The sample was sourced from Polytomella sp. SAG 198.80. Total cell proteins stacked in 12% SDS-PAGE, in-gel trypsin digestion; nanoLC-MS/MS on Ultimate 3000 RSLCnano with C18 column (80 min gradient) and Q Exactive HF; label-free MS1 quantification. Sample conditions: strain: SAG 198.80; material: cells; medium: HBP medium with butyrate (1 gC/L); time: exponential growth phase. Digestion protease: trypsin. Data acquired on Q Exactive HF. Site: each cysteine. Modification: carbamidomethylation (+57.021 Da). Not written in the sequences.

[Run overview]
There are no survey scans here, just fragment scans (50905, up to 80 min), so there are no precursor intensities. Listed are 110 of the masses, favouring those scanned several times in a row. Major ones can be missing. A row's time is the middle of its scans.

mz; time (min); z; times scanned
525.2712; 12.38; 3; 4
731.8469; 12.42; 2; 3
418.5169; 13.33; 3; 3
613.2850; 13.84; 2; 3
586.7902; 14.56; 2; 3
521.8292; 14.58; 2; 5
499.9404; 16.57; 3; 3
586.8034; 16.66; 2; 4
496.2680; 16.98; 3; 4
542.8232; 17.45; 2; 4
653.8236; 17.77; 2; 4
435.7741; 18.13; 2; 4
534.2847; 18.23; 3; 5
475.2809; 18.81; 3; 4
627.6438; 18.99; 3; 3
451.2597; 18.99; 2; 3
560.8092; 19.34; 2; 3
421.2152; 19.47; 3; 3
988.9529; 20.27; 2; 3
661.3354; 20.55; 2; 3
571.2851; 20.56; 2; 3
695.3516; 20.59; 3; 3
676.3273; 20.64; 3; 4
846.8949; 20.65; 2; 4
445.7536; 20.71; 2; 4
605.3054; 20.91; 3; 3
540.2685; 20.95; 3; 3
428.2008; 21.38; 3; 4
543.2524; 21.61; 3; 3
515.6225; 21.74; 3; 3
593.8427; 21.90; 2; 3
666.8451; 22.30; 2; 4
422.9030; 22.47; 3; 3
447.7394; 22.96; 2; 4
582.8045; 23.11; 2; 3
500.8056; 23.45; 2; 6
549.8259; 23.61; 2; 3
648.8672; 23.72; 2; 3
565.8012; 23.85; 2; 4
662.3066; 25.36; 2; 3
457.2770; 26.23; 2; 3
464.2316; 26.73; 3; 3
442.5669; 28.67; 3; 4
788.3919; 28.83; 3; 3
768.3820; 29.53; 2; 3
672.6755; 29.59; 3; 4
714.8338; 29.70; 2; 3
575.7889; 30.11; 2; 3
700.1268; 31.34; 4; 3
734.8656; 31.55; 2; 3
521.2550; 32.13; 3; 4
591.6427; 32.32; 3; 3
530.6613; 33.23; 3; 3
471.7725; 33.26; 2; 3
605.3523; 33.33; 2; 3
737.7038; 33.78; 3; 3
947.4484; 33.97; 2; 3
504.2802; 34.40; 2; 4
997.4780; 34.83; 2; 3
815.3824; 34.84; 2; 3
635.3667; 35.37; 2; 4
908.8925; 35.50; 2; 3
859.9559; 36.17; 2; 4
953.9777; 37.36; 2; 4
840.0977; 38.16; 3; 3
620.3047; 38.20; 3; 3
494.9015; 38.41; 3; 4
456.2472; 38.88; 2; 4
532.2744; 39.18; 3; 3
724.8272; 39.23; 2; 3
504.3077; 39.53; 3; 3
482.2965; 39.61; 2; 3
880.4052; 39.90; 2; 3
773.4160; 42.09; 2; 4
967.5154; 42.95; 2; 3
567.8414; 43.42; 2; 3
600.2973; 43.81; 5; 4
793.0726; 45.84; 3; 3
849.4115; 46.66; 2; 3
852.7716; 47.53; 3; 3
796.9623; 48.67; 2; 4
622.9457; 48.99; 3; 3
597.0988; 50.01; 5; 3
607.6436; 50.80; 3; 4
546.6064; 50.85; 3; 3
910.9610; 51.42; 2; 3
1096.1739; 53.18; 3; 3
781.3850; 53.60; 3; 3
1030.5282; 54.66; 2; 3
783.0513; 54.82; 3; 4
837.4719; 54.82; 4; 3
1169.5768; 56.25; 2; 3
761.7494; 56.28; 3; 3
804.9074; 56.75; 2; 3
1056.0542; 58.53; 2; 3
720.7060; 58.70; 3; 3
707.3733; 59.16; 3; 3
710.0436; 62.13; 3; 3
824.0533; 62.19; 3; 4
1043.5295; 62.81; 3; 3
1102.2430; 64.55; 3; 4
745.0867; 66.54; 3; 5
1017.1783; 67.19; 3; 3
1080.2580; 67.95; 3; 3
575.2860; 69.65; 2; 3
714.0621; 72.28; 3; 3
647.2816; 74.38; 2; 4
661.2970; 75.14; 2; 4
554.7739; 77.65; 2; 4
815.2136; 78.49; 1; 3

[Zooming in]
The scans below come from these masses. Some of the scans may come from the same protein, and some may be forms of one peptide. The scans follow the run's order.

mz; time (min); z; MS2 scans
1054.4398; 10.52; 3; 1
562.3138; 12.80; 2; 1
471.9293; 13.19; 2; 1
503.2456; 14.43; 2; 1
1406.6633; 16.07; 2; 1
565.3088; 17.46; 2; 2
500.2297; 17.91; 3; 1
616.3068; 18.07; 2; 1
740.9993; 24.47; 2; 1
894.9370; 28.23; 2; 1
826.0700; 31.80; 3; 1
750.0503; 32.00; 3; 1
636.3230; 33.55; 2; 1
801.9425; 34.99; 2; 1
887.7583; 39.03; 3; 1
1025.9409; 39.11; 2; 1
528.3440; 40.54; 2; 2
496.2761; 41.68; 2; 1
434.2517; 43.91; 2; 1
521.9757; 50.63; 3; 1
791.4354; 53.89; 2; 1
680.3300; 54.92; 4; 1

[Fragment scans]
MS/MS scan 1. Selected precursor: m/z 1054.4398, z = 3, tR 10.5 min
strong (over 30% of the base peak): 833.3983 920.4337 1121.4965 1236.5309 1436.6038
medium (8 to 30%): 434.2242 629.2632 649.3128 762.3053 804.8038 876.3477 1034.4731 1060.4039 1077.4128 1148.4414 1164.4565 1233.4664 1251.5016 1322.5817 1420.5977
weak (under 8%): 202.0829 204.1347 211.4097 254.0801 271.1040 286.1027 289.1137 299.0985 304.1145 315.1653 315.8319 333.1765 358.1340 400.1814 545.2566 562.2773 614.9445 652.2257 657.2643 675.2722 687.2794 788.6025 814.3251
Fragment annotation: y2 +GK at 204.1347; y3 +E at 333.1765; y4 +T at 434.2242; y5 +Q at 562.2773; y6 +S at 649.3128; y8 +PS at 833.3983; y9 +S at 920.4337; y10 +N at 1034.4731; y11 +S at 1121.4965; y13 +SN at 1322.5817; y14 +N at 1436.6038; b3 +STD at 304.1145; b6 +FSH at 675.2722; b7 +S at 762.3053; b8 +N at 876.3477; b10 +SN at 1077.4128; b11 +S at 1164.4565; b12 +S at 1251.5016; y3-H2O at 315.1653; y5-NH3 at 545.2566; y28-H2O²⁺ at 1420.5977; b3-H2O at 286.1027; b6-H2O at 657.2643; b10-NH3 at 1060.4039; b12-H2O at 1233.4664; b16-H2O²⁺ at 804.8038; internal-SN at 202.0829; internal-SNS-H2O at 271.1040; internal-SNS at 289.1137; internal-PSSQ at 400.1814
Peptide matches:
* STDFSHSNSNSSSSNSVNSNSNSPSSQTEGK (confidence 0.99)
Protein: FAD-binding PCMH-type domain-containing protein (PPAR00522_LOCUS5115, A0A7S0UPY4, Polytomella parva)

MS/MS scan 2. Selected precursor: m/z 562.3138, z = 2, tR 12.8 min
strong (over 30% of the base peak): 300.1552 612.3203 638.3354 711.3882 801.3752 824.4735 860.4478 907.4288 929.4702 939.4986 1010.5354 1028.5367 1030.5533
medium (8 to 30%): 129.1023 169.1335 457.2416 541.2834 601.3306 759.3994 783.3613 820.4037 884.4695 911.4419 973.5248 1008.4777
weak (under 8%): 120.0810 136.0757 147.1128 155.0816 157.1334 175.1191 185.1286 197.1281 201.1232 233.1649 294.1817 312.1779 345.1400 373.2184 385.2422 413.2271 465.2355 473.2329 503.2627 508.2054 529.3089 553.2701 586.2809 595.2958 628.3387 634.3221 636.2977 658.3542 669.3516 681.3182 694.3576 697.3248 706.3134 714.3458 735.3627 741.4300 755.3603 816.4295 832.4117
Fragment annotation: y1 +R at 175.1191; y2 +H at 312.1779; y3 +T at 413.2271; y4 +Q at 541.2834; y5 +A at 612.3203; y6 +V at 711.3882; y7 +L at 824.4735; y8 +D at 939.4986; y9 +A at 1010.5354; b2 +LA at 185.1286; b3 +D at 300.1552; y5-NH3 at 595.2958; y6-NH3 at 694.3576; a2 at 157.1334
Peptide matches:
* LADLVAQTHR (confidence 0.99)
Protein: MICOS complex subunit MIC60 (PPAR00522_LOCUS6704, A0A7S0URZ6, Polytomella parva)

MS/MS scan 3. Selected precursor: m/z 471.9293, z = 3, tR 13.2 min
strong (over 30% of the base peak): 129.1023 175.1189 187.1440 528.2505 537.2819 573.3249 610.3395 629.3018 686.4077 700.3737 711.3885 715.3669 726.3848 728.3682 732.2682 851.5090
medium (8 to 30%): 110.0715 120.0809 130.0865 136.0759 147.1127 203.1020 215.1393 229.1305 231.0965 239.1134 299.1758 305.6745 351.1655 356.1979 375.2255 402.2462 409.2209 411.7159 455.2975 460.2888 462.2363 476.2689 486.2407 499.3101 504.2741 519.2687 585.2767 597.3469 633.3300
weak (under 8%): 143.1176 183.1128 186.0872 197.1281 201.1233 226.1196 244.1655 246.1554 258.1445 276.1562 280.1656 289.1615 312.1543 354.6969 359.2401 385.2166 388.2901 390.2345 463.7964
Fragment annotation: y1 +K at 147.1127; y2 +E at 276.1562; y3 +V at 375.2255; y4 +T at 476.2689; y5 +P at 573.3249; y6 +L at 686.4077; b4 at 528.2505; b5 +T at 629.3018; b6 +V at 728.3682; y1-H2O at 129.1023; y1-NH3 at 130.0865; y2-H2O at 258.1445; a6 at 700.3737
Peptide matches:
* QRNETVLPTVEK (confidence 0.99)
Protein: FAD-binding PCMH-type domain-containing protein (PPAR00522_LOCUS5115, A0A7S0UPY4, Polytomella parva)

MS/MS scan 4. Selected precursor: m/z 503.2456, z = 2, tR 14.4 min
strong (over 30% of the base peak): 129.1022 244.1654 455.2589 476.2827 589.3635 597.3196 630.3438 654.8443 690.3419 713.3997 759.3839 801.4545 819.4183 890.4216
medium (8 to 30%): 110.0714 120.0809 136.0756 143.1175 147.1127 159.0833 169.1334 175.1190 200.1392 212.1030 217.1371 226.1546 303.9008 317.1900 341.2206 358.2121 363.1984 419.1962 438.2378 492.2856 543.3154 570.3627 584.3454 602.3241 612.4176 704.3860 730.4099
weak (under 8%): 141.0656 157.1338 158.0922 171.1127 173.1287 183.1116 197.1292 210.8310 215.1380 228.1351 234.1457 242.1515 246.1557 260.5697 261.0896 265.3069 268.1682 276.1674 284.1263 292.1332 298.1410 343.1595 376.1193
Fragment annotation: y1 +R at 175.1190; y2 +T at 276.1674; y3 +S at 363.1984; y4 +I at 476.2827; y5 +L at 589.3635; y6 +D at 704.3860; y7 +D at 819.4183; y1-NH3 at 158.0922
Peptide matches:
* ADDDLISTR (confidence 0.99)
Protein: MICOS complex subunit MIC60 (PPAR00522_LOCUS6704, A0A7S0URZ6, Polytomella parva)

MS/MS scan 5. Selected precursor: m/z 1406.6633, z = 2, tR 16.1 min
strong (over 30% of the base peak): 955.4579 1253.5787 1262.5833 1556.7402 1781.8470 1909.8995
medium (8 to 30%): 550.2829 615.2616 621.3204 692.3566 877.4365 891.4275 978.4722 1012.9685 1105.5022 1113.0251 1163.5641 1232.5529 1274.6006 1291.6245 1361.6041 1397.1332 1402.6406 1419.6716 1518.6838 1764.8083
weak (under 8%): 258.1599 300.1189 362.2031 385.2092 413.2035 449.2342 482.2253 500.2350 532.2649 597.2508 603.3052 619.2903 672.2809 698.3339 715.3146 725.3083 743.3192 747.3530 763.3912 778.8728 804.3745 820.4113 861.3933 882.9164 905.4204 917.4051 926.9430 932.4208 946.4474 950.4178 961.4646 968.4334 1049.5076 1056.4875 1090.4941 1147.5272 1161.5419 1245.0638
Fragment annotation: nothing assigned
Peptide matches: unassigned

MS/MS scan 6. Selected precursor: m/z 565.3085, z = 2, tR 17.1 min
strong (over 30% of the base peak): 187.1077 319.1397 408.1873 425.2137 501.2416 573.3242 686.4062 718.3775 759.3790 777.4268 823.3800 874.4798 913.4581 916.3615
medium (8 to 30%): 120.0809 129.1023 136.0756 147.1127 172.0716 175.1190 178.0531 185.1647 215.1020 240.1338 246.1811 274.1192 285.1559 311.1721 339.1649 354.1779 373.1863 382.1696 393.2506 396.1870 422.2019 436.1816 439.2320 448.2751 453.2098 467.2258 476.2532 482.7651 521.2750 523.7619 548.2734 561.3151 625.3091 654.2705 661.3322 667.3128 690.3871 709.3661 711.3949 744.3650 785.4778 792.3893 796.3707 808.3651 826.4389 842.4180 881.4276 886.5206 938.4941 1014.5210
Against scan 3, the neutral mass is about 284.16 Da lighter. The peaks in common include that scan's y1, y5 and y6.
Fragment annotation: y1 +K at 147.1127; y5 at 573.3242; y6 +L at 686.4062; y7 +V at 785.4778; y8 +T at 886.5206; y1-H2O at 129.1023
Peptide matches:
* NETVLPTVEK (confidence 0.90)
Protein: FAD-binding PCMH-type domain-containing protein (PPAR00522_LOCUS5115, A0A7S0UPY4, Polytomella parva)

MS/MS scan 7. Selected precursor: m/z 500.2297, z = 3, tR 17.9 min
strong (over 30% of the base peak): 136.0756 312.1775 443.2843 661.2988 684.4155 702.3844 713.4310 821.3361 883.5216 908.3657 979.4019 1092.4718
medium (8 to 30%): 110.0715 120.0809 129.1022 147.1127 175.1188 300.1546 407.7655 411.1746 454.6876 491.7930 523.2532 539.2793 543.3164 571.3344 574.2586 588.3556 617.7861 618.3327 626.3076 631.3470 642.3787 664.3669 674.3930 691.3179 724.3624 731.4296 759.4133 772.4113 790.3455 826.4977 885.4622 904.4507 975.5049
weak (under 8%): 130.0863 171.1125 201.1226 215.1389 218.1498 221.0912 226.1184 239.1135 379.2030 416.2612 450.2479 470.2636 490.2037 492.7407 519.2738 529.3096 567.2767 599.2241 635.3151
Fragment annotation: y1 +R at 175.1188; y2 +H at 312.1775; y5 +SFD at 661.2988; y6 +C at 821.3361; y6²⁺ at 411.1746; y7 +S at 908.3657; y7²⁺ at 454.6876; y8 +A at 979.4019; y8²⁺ at 490.2037; y9 +L at 1092.4718; b2 +YG at 221.0912; immonium H at 110.0715; immonium F at 120.0809; immonium Y at 136.0756
Peptide matches:
* YGSVLASCSFDHR (confidence 0.99)
Protein: Protein transport protein SEC13 (PPAR00522_LOCUS17943, A0A7S0YNX3, Polytomella parva)

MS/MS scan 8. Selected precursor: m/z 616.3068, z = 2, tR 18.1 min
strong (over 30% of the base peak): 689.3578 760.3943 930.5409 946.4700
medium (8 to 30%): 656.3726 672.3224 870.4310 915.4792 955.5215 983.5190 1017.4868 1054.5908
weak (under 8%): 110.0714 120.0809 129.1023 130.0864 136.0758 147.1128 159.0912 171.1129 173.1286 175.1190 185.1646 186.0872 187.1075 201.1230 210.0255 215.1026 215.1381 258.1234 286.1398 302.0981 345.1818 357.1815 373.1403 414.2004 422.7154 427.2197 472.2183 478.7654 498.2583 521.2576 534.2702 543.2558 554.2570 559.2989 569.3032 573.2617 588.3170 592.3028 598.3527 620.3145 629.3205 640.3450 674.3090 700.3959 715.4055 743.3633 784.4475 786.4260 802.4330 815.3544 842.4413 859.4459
Fragment annotation: y1 +R at 175.1190; y6 at 592.3028; y7 +P at 689.3578; y7²⁺ at 345.1818; y8 +A at 760.3943; y9 +W at 946.4700; b2 +DV at 215.1026; b3 +A at 286.1398; b4 +W at 472.2183; b5 +A at 543.2558; y8-NH3 at 743.3633; a2 at 187.1075; internal-VA at 171.1129; internal-AW at 258.1234; internal-PASGT at 414.2004; immonium W at 159.0912
Peptide matches:
* DVAWAPASGTTR (confidence 0.99)
Protein: Protein transport protein SEC13 (PPAR00522_LOCUS17943, A0A7S0YNX3, Polytomella parva)

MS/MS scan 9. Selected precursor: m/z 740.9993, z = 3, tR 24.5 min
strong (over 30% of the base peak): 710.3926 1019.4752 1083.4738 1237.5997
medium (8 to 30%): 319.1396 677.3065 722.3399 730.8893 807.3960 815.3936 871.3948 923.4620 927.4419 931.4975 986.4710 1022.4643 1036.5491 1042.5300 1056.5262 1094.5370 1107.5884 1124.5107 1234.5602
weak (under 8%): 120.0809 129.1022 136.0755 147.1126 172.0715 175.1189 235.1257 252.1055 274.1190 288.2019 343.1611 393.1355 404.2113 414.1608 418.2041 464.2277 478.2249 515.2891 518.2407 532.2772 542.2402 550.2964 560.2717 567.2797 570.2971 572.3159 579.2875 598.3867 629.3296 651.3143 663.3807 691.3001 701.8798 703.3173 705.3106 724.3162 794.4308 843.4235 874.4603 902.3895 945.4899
Fragment annotation: y1 +R at 175.1189; y4 +EM(+15.99)K at 579.2875; y6 +YE at 871.3948; y8 +PD at 1083.4738; y8²⁺ at 542.2402; y14²⁺ at 902.3895; b2 +NG at 172.0715; b3 +F at 319.1396; b4 +V at 418.2041; y4-CH4SO at 515.2891; y5-NH3 at 691.3001; y6-CH4SO at 807.3960; y8-CH4SO at 1019.4752; y10-CH4SO at 1234.5602; internal-LND at 343.1611; immonium F at 120.0809; immonium Y at 136.0755
Peptide matches:
* NGFVLNDYSQPDYEEM(+15.99)KR (confidence 0.90)
Protein: Uncharacterized protein (PPAR00522_LOCUS15330, A0A7S0YPK2, Polytomella parva)

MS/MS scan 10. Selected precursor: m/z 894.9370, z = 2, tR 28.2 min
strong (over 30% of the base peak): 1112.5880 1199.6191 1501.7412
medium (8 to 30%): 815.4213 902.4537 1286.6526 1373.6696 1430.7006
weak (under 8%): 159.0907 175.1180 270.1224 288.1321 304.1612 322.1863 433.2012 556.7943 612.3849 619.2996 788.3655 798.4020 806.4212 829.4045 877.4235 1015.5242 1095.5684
Fragment annotation: y1 +R at 175.1180; y2 +E at 304.1612; y3 +E at 433.2012; y5 +SV at 619.2996; y7 +PV at 815.4213; y8 +S at 902.4537; y10 +PL at 1112.5880; y10²⁺ at 556.7943; y11 +S at 1199.6191; y12 +S at 1286.6526; y13 +S at 1373.6696; y14 +G at 1430.7006; y15 +A at 1501.7412; b2 +WT at 288.1321; y7-NH3 at 798.4020; y10-NH3 at 1095.5684; b2-H2O at 270.1224; immonium W at 159.0907
Peptide matches:
* WTAGSSSPLSPVSVEER (confidence 0.99)
Protein: FAD-binding PCMH-type domain-containing protein (PPAR00522_LOCUS5115, A0A7S0UPY4, Polytomella parva)

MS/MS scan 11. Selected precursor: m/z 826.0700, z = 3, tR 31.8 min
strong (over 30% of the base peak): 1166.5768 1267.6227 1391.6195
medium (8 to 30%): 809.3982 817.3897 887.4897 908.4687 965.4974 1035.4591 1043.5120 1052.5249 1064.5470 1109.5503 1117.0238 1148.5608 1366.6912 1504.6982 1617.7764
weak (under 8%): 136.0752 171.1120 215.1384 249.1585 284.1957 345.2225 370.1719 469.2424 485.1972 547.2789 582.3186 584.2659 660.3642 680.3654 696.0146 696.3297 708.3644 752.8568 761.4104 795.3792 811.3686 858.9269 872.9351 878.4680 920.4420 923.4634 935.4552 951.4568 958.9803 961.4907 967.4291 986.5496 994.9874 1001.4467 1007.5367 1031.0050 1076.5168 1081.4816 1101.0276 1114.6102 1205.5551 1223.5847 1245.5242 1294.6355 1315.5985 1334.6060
Fragment annotation: y3 +LGR at 345.2225; y5 +SD at 547.2789; y6 +L at 660.3642; y8 +NL at 887.4897; y9 +V at 986.5496; y10 +Q at 1114.6102; y16²⁺ at 872.9351; y17²⁺ +T at 923.4634; y18²⁺ +A at 958.9803; y20²⁺ +GS at 1031.0050; y22²⁺ +GD at 1117.0238; a2 at 215.1384
Peptide matches:
* LEGDGSATANDSDKQVNLLSDLGR as its M+1 isotope (confidence 0.90)
Protein: DNA-directed RNA polymerase subunit (PPAR00522_LOCUS10143, A0A6U0VHR6, Polytomella parva)

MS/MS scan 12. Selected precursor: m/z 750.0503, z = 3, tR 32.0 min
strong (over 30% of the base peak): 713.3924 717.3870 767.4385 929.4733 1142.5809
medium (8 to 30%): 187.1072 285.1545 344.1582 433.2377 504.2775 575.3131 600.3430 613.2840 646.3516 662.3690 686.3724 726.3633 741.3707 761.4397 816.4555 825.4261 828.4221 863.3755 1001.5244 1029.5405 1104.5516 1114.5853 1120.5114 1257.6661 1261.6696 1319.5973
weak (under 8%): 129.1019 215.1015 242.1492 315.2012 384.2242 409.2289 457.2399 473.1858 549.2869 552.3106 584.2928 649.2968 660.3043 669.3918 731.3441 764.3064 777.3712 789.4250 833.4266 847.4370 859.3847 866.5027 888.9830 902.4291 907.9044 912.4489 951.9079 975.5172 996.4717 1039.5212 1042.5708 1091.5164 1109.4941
Fragment annotation: y4 at 433.2377; y5 +A at 504.2775; y6 +A at 575.3131; y7 +A at 646.3516; y8 +A at 717.3870; y9 +V at 816.4555; y13 at 1257.6661; b2 +DV at 215.1015; b4 +EE at 473.1858; b6 +YQ at 764.3064; b7 +V at 863.3755; b9 +KE at 1120.5114; b11 +QA at 1319.5973; b11²⁺ at 660.3043; y1-H2O at 129.1019; b15-H2O²⁺ at 828.4221; a2 at 187.1072; internal-VAA at 242.1492; internal-AAAA at 285.1545; internal-KEQA at 457.2399
Peptide matches:
* DVEEYQVKEQALVAAAAAQSK (confidence 0.99)
Protein: MICOS complex subunit MIC60 (PPAR00522_LOCUS6704, A0A7S0URZ6, Polytomella parva)

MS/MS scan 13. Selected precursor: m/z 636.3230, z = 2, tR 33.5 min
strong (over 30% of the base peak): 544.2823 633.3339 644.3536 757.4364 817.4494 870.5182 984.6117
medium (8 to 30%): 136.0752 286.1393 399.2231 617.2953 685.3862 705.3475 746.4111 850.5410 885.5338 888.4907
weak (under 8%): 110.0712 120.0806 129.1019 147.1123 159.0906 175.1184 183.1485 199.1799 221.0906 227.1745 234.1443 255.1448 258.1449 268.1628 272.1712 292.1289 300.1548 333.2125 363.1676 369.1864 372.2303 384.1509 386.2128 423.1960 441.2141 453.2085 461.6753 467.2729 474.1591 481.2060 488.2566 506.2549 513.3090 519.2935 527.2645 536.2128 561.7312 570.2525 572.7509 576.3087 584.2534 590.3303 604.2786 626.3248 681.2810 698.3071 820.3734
Fragment annotation: y1 +K at 147.1123; y3 +SV at 333.2125; y4 +W at 519.2935; y5 +G at 576.3087; y6 +G at 633.3339; y7 +I at 746.4111; y8 +A at 817.4494; y9 +A at 888.4907; b2 +YG at 221.0906; b3 +Y at 384.1509; y1-H2O at 129.1019; internal-GYA at 292.1289; internal-GYAA at 363.1676; immonium Y at 136.0752; immonium W at 159.0906
Peptide matches:
* YGYAAIGGWSVK (confidence 0.99)
Protein: Small ribosomal subunit protein bS18c (PPAR00522_LOCUS5990, A0A7S0YAM9, Polytomella parva)

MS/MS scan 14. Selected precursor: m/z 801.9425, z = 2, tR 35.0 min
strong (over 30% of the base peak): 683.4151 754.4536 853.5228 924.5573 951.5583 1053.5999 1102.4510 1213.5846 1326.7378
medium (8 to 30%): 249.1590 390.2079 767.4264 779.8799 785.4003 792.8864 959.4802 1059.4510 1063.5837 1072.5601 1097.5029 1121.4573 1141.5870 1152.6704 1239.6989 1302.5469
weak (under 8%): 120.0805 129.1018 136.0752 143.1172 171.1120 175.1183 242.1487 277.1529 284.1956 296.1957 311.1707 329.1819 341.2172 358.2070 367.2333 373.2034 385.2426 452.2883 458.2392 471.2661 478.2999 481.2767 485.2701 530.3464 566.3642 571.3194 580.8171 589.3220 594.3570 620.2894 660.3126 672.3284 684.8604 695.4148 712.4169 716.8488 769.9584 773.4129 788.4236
Fragment annotation: y1 +R at 175.1183; y7 at 683.4151; y8 +A at 754.4536; y9 +V at 853.5228; y10 +A at 924.5573; y11 +E at 1053.5999; y12 +V at 1152.6704; y13 +S at 1239.6989; y14 +S at 1326.7378; b2 +YL at 277.1529; a2 at 249.1590; internal-AV-CO at 143.1172; internal-AV at 171.1120; internal-AVA at 242.1487; internal-IAV at 284.1956; internal-PIAVA at 452.2883; immonium Y at 136.0752
Peptide matches:
* YLSSVEAVAPIAVAGR (confidence 0.99)
Protein: VASt domain-containing protein (PPAR00522_LOCUS7097, A0A7S0UVY7, Polytomella parva)

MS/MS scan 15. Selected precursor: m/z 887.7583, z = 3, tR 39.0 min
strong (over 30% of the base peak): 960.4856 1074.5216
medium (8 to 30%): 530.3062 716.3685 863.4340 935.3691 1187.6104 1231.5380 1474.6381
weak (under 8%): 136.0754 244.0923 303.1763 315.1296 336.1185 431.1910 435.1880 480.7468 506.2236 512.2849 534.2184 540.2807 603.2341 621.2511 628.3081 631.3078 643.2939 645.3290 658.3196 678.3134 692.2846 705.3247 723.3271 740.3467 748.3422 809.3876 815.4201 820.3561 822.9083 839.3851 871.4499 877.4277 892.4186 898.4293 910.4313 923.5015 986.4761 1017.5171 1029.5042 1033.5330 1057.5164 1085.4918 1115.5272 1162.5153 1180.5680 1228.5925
Fragment annotation: y3 +AGR at 303.1763; y5 +QV at 530.3062; y6 +D at 645.3290; y7 +A at 716.3685; y8 +F at 863.4340; y9 +P at 960.4856; y9²⁺ at 480.7468; y10 +N at 1074.5216; y11 +L at 1187.6104; b4 at 540.2807; b7 +PGD at 809.3876; b8 +T at 910.4313; b13 at 1474.6381; y6-NH3 at 628.3081; b8-H2O at 892.4186; a4 at 512.2849; internal-QD at 244.0923; internal-AQD at 315.1296; internal-PFAD at 431.1910; internal-PGDTY at 534.2184; internal-PGDTYS at 621.2511; internal-PFADQV at 658.3196; immonium Y at 136.0754
Peptide matches:
* KTFYPGDTYSAQDLNPFADQVAGR (confidence 0.90)
Protein: Small ribosomal subunit protein bS18c (PPAR00522_LOCUS5990, A0A7S0YAM9, Polytomella parva)

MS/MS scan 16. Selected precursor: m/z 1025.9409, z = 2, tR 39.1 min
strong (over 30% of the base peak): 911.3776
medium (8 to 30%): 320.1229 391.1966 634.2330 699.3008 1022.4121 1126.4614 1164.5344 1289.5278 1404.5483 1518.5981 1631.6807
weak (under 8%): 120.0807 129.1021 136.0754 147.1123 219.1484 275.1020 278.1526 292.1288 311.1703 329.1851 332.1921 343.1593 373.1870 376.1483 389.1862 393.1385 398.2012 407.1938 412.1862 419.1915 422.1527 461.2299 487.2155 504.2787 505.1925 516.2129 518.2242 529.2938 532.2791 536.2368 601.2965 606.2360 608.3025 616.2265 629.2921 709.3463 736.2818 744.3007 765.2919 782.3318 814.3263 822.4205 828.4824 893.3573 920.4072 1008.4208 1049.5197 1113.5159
Fragment annotation: y1 +K at 147.1123; y2 +M at 278.1526; y3 +E at 407.1938; y4 +E at 536.2368; y5 +Y at 699.3008; y6 +D at 814.3263; y7 +P at 911.3776; y9 +SQ at 1126.4614; y10 +Y at 1289.5278; y11 +D at 1404.5483; y12 +N at 1518.5981; y13 +L at 1631.6807; b3 +N(+0.98)GF at 320.1229; b4 +V at 419.1915; b5 +L at 532.2791; y1-H2O at 129.1021; y3-H2O at 389.1862; y4-H2O at 518.2242; y8-NH3 at 1022.4121; b6-NH3 at 629.2921; a3 at 292.1288; a4 at 391.1966; a5 at 504.2787; internal-LND at 343.1593; internal-PDY at 376.1483; internal-NDY at 393.1385; internal-YEE at 422.1527; internal-PDYE at 505.1925; internal-PDYEE at 634.2330; immonium F at 120.0807; immonium Y at 136.0754
Peptide matches:
* N(+0.98)GFVLNDYSQPDYEEMK as its M+1 isotope (confidence 0.90)
Protein: Uncharacterized protein (PPAR00522_LOCUS15330, A0A7S0YPK2, Polytomella parva)

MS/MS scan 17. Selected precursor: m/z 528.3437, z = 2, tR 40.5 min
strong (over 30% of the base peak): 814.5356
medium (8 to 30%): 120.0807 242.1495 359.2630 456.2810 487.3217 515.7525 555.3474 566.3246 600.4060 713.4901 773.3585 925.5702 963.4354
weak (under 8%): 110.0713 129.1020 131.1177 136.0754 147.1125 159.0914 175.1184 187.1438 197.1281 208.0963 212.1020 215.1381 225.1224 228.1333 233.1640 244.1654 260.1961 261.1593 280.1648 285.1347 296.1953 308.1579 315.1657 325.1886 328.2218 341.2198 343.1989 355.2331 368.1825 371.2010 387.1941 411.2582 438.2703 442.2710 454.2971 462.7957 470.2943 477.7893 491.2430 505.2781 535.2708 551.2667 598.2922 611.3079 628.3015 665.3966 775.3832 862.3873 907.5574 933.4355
Fragment annotation: y1 +K at 147.1125; y2 +L at 260.1961; y3 +V at 359.2630; y4 +Q at 487.3217; y4²⁺ at 244.1654; y5 +L at 600.4060; y6 +L at 713.4901; y7 +T at 814.5356; b2 +IQ at 242.1495; b3 +T at 343.1989; b4 +L at 456.2810; y1-H2O at 129.1020; y4-NH3 at 470.2943; y8-NH3 at 925.5702; y8-H2O²⁺ at 462.7957; b2-NH3 at 225.1224; b3-H2O at 325.1886; b4-H2O at 438.2703; internal-TL-CO at 187.1438; internal-TL-H2O at 197.1281; internal-TL at 215.1381; internal-QV at 228.1333; internal-TLL at 328.2218; internal-LQV at 341.2198; internal-LLQ at 355.2331
Peptide matches:
* IQTLLQVLK (confidence 0.99)
Protein: FAD-binding PCMH-type domain-containing protein (PPAR00522_LOCUS5115, A0A7S0UPY4, Polytomella parva)

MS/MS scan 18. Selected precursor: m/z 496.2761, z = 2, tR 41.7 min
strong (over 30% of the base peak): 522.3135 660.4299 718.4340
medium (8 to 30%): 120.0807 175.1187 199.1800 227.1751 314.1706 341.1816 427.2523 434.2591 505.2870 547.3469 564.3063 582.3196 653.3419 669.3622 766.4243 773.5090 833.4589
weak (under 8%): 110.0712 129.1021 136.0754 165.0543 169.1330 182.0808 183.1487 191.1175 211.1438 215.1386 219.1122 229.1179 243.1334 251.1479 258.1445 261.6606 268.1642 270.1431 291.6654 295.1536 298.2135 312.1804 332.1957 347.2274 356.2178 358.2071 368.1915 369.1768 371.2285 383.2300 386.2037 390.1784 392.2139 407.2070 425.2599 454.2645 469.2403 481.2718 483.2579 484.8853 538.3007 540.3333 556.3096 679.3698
Fragment annotation: y1 +Y at 182.0808; y3 +PI at 392.2139; b4 at 386.2037; b4-H2O at 368.1915; b4-NH3 at 369.1768; b5-H2O at 481.2718; b6-H2O at 582.3196; b7-H2O at 679.3698; a4 at 358.2071; immonium Y at 136.0754
Peptide matches:
* QSGLLTPIY (confidence 0.90)
Protein: Uncharacterized protein (PPAR00522_LOCUS15330, A0A7S0YPK2, Polytomella parva)

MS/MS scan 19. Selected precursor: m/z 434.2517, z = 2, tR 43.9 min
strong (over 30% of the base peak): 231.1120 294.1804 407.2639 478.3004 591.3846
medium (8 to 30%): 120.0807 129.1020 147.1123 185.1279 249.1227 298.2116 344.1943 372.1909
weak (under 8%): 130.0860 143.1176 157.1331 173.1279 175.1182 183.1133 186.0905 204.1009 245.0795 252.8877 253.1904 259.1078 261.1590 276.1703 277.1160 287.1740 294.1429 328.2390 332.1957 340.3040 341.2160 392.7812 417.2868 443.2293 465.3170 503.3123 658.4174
Fragment annotation: y1 +K at 147.1123; y2 +F at 294.1804; y3 +L at 407.2639; y4 +A at 478.3004; y5 +L at 591.3846; b2 +EF at 277.1160; y1-H2O at 129.1020; y1-NH3 at 130.0860; y2-H2O at 276.1703; b2-H2O at 259.1078; b3-H2O at 372.1909; b4-H2O at 443.2293; a2 at 249.1227; internal-LA-CO at 157.1331; internal-LA at 185.1279; internal-FL at 261.1590; internal-LAL at 298.2116; internal-FLA at 332.1957; immonium F at 120.0807
Peptide matches:
* EFLALFK (confidence 0.99)
Protein: Uncharacterized protein (PPAR00522_LOCUS15330, A0A7S0YPK2, Polytomella parva)

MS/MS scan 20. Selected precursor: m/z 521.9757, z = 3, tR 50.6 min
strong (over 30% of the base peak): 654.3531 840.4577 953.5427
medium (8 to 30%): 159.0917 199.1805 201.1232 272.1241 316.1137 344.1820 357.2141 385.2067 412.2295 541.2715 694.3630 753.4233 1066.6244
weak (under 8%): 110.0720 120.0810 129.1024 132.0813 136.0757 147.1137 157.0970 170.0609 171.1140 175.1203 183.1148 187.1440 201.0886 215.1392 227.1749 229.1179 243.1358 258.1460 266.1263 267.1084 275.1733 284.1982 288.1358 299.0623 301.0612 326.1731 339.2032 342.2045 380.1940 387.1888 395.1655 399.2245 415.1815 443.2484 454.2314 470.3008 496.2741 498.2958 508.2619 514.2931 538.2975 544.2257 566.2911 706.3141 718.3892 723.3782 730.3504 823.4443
Fragment annotation: y1 +K at 147.1137; y2 +Q at 275.1733; y3 +H at 412.2295; y4 +E at 541.2715; y5 +I at 654.3531; y6 +V at 753.4233; y7 +S at 840.4577; y8 +I at 953.5427; y9 +I at 1066.6244; b2 +II at 227.1749; b3 +G at 284.1982; b5 +VD at 498.2958; y1-H2O at 129.1024; y2-NH3 at 258.1460; a2 at 199.1805; a5 at 470.3008; internal-GV at 157.0970; internal-IG at 171.1140; internal-IS-H2O at 183.1148; internal-IS at 201.1232; internal-IE-CO at 215.1392; internal-DI at 229.1179; internal-IE at 243.1358; internal-HQ at 266.1263; internal-EH at 267.1084; internal-GVD at 272.1241; internal-DII at 342.2045; internal-IEH at 380.1940; internal-IGVD at 385.2067; internal-EHQ at 395.1655; immonium H at 110.0720
Peptide matches:
* IIGVDIISVIEHQK (confidence 0.98)
Protein: VASt domain-containing protein (PPAR00522_LOCUS7097, A0A7S0UVY7, Polytomella parva)

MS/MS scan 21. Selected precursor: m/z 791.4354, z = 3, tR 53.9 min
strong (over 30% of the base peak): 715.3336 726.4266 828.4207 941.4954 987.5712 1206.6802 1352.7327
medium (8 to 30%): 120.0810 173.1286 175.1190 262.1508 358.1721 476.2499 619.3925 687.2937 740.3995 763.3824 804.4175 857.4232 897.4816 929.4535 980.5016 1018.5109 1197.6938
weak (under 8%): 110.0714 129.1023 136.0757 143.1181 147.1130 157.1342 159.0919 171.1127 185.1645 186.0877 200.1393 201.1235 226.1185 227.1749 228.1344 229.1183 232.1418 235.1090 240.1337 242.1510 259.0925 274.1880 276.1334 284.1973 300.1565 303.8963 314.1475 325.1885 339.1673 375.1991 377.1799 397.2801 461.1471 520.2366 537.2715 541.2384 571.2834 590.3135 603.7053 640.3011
Fragment annotation: y1 +R at 175.1190; y3 +EA at 375.1991; y6 +PEN at 715.3336; y6²⁺ at 358.1721; y7 +L at 828.4207; y8 +I at 941.4954; b2 +IL at 227.1749; b3 +G at 284.1973; b4 +L at 397.2801; immonium Y at 136.0757
Peptide matches:
* ILGLIYSSEVGQGLILPENEAR as its M+1 isotope (confidence 0.90)
Protein: DNA-directed RNA polymerase subunit (PPAR00522_LOCUS10143, A0A6U0VHR6, Polytomella parva)

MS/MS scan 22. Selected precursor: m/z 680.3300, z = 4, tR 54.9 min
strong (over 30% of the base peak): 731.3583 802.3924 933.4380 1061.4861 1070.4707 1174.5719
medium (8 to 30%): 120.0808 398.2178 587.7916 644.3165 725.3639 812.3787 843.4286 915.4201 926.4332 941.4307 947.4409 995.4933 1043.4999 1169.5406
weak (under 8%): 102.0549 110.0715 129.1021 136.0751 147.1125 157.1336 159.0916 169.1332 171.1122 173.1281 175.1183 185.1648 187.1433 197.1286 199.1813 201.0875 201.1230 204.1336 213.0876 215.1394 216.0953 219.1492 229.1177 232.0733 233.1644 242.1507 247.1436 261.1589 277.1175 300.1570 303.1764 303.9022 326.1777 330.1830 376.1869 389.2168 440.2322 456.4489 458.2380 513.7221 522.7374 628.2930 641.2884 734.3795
Fragment annotation: y1 +R at 175.1183; y2 +Q at 303.1764; y3 +H at 440.2322; y5 +GF at 644.3165; y6 +S at 731.3583; y7 +A at 802.3924; y8 +M at 933.4380; y9 +Q at 1061.4861; y10 +L at 1174.5719; y10²⁺ at 587.7916; b2 +IF at 261.1589; b3 +H at 398.2178; b6 +PET at 725.3639; b7 +S at 812.3787; b8 +E at 941.4307; b9 +E at 1070.4707; b10 +V at 1169.5406; y8-H2O at 915.4201; y9-NH3²⁺ at 522.7374; a2 at 233.1644; internal-EV-CO at 201.1230; internal-ASG at 216.0953; internal-VF-CO at 219.1492; internal-EV at 229.1177; internal-LQ at 242.1507; internal-VF at 247.1436; internal-EVF at 376.1869; internal-FLQ at 389.2168; immonium E at 102.0549; immonium H at 110.0715; immonium F at 120.0808
Peptide matches:
* IFHPETSEEVEVFLQMASGFHQR (confidence 0.99)
Protein: FAD-binding PCMH-type domain-containing protein (PPAR00522_LOCUS5115, A0A7S0UPY4, Polytomella parva)

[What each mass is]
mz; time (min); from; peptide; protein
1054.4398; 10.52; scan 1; STDFSHSNSNSSSSNSVNSNSNSPSSQTEGK; FAD-binding PCMH-type domain-containing protein (A0A7S0UPY4)
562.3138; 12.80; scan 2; LADLVAQTHR; MICOS complex subunit MIC60 (A0A7S0URZ6)
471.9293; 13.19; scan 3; QRNETVLPTVEK; FAD-binding PCMH-type domain-containing protein (A0A7S0UPY4)
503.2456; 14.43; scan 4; ADDDLISTR; MICOS complex subunit MIC60 (A0A7S0URZ6)
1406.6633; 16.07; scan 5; no label; -
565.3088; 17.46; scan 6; NETVLPTVEK; FAD-binding PCMH-type domain-containing protein (A0A7S0UPY4)
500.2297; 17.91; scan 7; YGSVLASCSFDHR; Protein transport protein SEC13 (A0A7S0YNX3)
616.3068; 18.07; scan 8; DVAWAPASGTTR; Protein transport protein SEC13 (A0A7S0YNX3)
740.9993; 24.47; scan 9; NGFVLNDYSQPDYEEM(+15.99)KR; Uncharacterized protein (A0A7S0YPK2)
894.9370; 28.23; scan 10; WTAGSSSPLSPVSVEER; FAD-binding PCMH-type domain-containing protein (A0A7S0UPY4)
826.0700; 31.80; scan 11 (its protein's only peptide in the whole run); LEGDGSATANDSDKQVNLLSDLGR as its M+1 isotope; DNA-directed RNA polymerase subunit (A0A6U0VHR6) (rests on one peptide)
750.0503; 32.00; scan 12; DVEEYQVKEQALVAAAAAQSK; MICOS complex subunit MIC60 (A0A7S0URZ6)
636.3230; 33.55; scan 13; YGYAAIGGWSVK; Small ribosomal subunit protein bS18c (A0A7S0YAM9)
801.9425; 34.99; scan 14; YLSSVEAVAPIAVAGR; VASt domain-containing protein (A0A7S0UVY7)
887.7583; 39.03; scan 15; KTFYPGDTYSAQDLNPFADQVAGR; Small ribosomal subunit protein bS18c (A0A7S0YAM9)
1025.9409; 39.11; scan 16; N(+0.98)GFVLNDYSQPDYEEMK as its M+1 isotope; Uncharacterized protein (A0A7S0YPK2)
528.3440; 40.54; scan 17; IQTLLQVLK; FAD-binding PCMH-type domain-containing protein (A0A7S0UPY4)
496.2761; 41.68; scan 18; QSGLLTPIY; Uncharacterized protein (A0A7S0YPK2)
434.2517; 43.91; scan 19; EFLALFK; Uncharacterized protein (A0A7S0YPK2)
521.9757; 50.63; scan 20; IIGVDIISVIEHQK; VASt domain-containing protein (A0A7S0UVY7)
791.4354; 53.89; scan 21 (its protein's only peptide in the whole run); ILGLIYSSEVGQGLILPENEAR as its M+1 isotope; DNA-directed RNA polymerase subunit (A0A6U0VHR6) (rests on one peptide)
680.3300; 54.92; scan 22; IFHPETSEEVEVFLQMASGFHQR; FAD-binding PCMH-type domain-containing protein (A0A7S0UPY4)

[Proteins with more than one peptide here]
- Scans 1, 3, 6, 10, 17 and 22: 6 peptides of FAD-binding PCMH-type domain-containing protein (PPAR00522_LOCUS5115, A0A7S0UPY4, Polytomella parva). These scans cover residues 148-170, 217-225, 508-524, 561-591 and 699-710 of its 722 residues.
- Scans 2, 4 and 12: 3 peptides of MICOS complex subunit MIC60 (PPAR00522_LOCUS6704, A0A7S0URZ6, Polytomella parva). These scans cover residues 58-78, 111-119 and 122-131 of its 171 residues.
- Scans 7 and 8: 2 peptides of Protein transport protein SEC13 (PPAR00522_LOCUS17943, A0A7S0YNX3, Polytomella parva). These scans cover residues 68-80 and 216-227 of its 322 residues.
- Scans 9, 16, 18 and 19: 4 peptides of Uncharacterized protein (PPAR00522_LOCUS15330, A0A7S0YPK2, Polytomella parva). These scans cover residues 117-141 and 143-151 of its 151 residues.
- Scans 11 and 21: 2 peptides of DNA-directed RNA polymerase subunit (PPAR00522_LOCUS10143, A0A6U0VHR6, Polytomella parva). These scans cover residues 353-374 and 427-450 of its 1588 residues.
- Scans 13 and 15: 2 peptides of Small ribosomal subunit protein bS18c (PPAR00522_LOCUS5990, A0A7S0YAM9, Polytomella parva). These scans cover residues 106-117 and 144-167 of its 268 residues.
- Scans 14 and 20: 2 peptides of VASt domain-containing protein (PPAR00522_LOCUS7097, A0A7S0UVY7, Polytomella parva). These scans cover residues 69-82 and 168-183 of its 307 residues.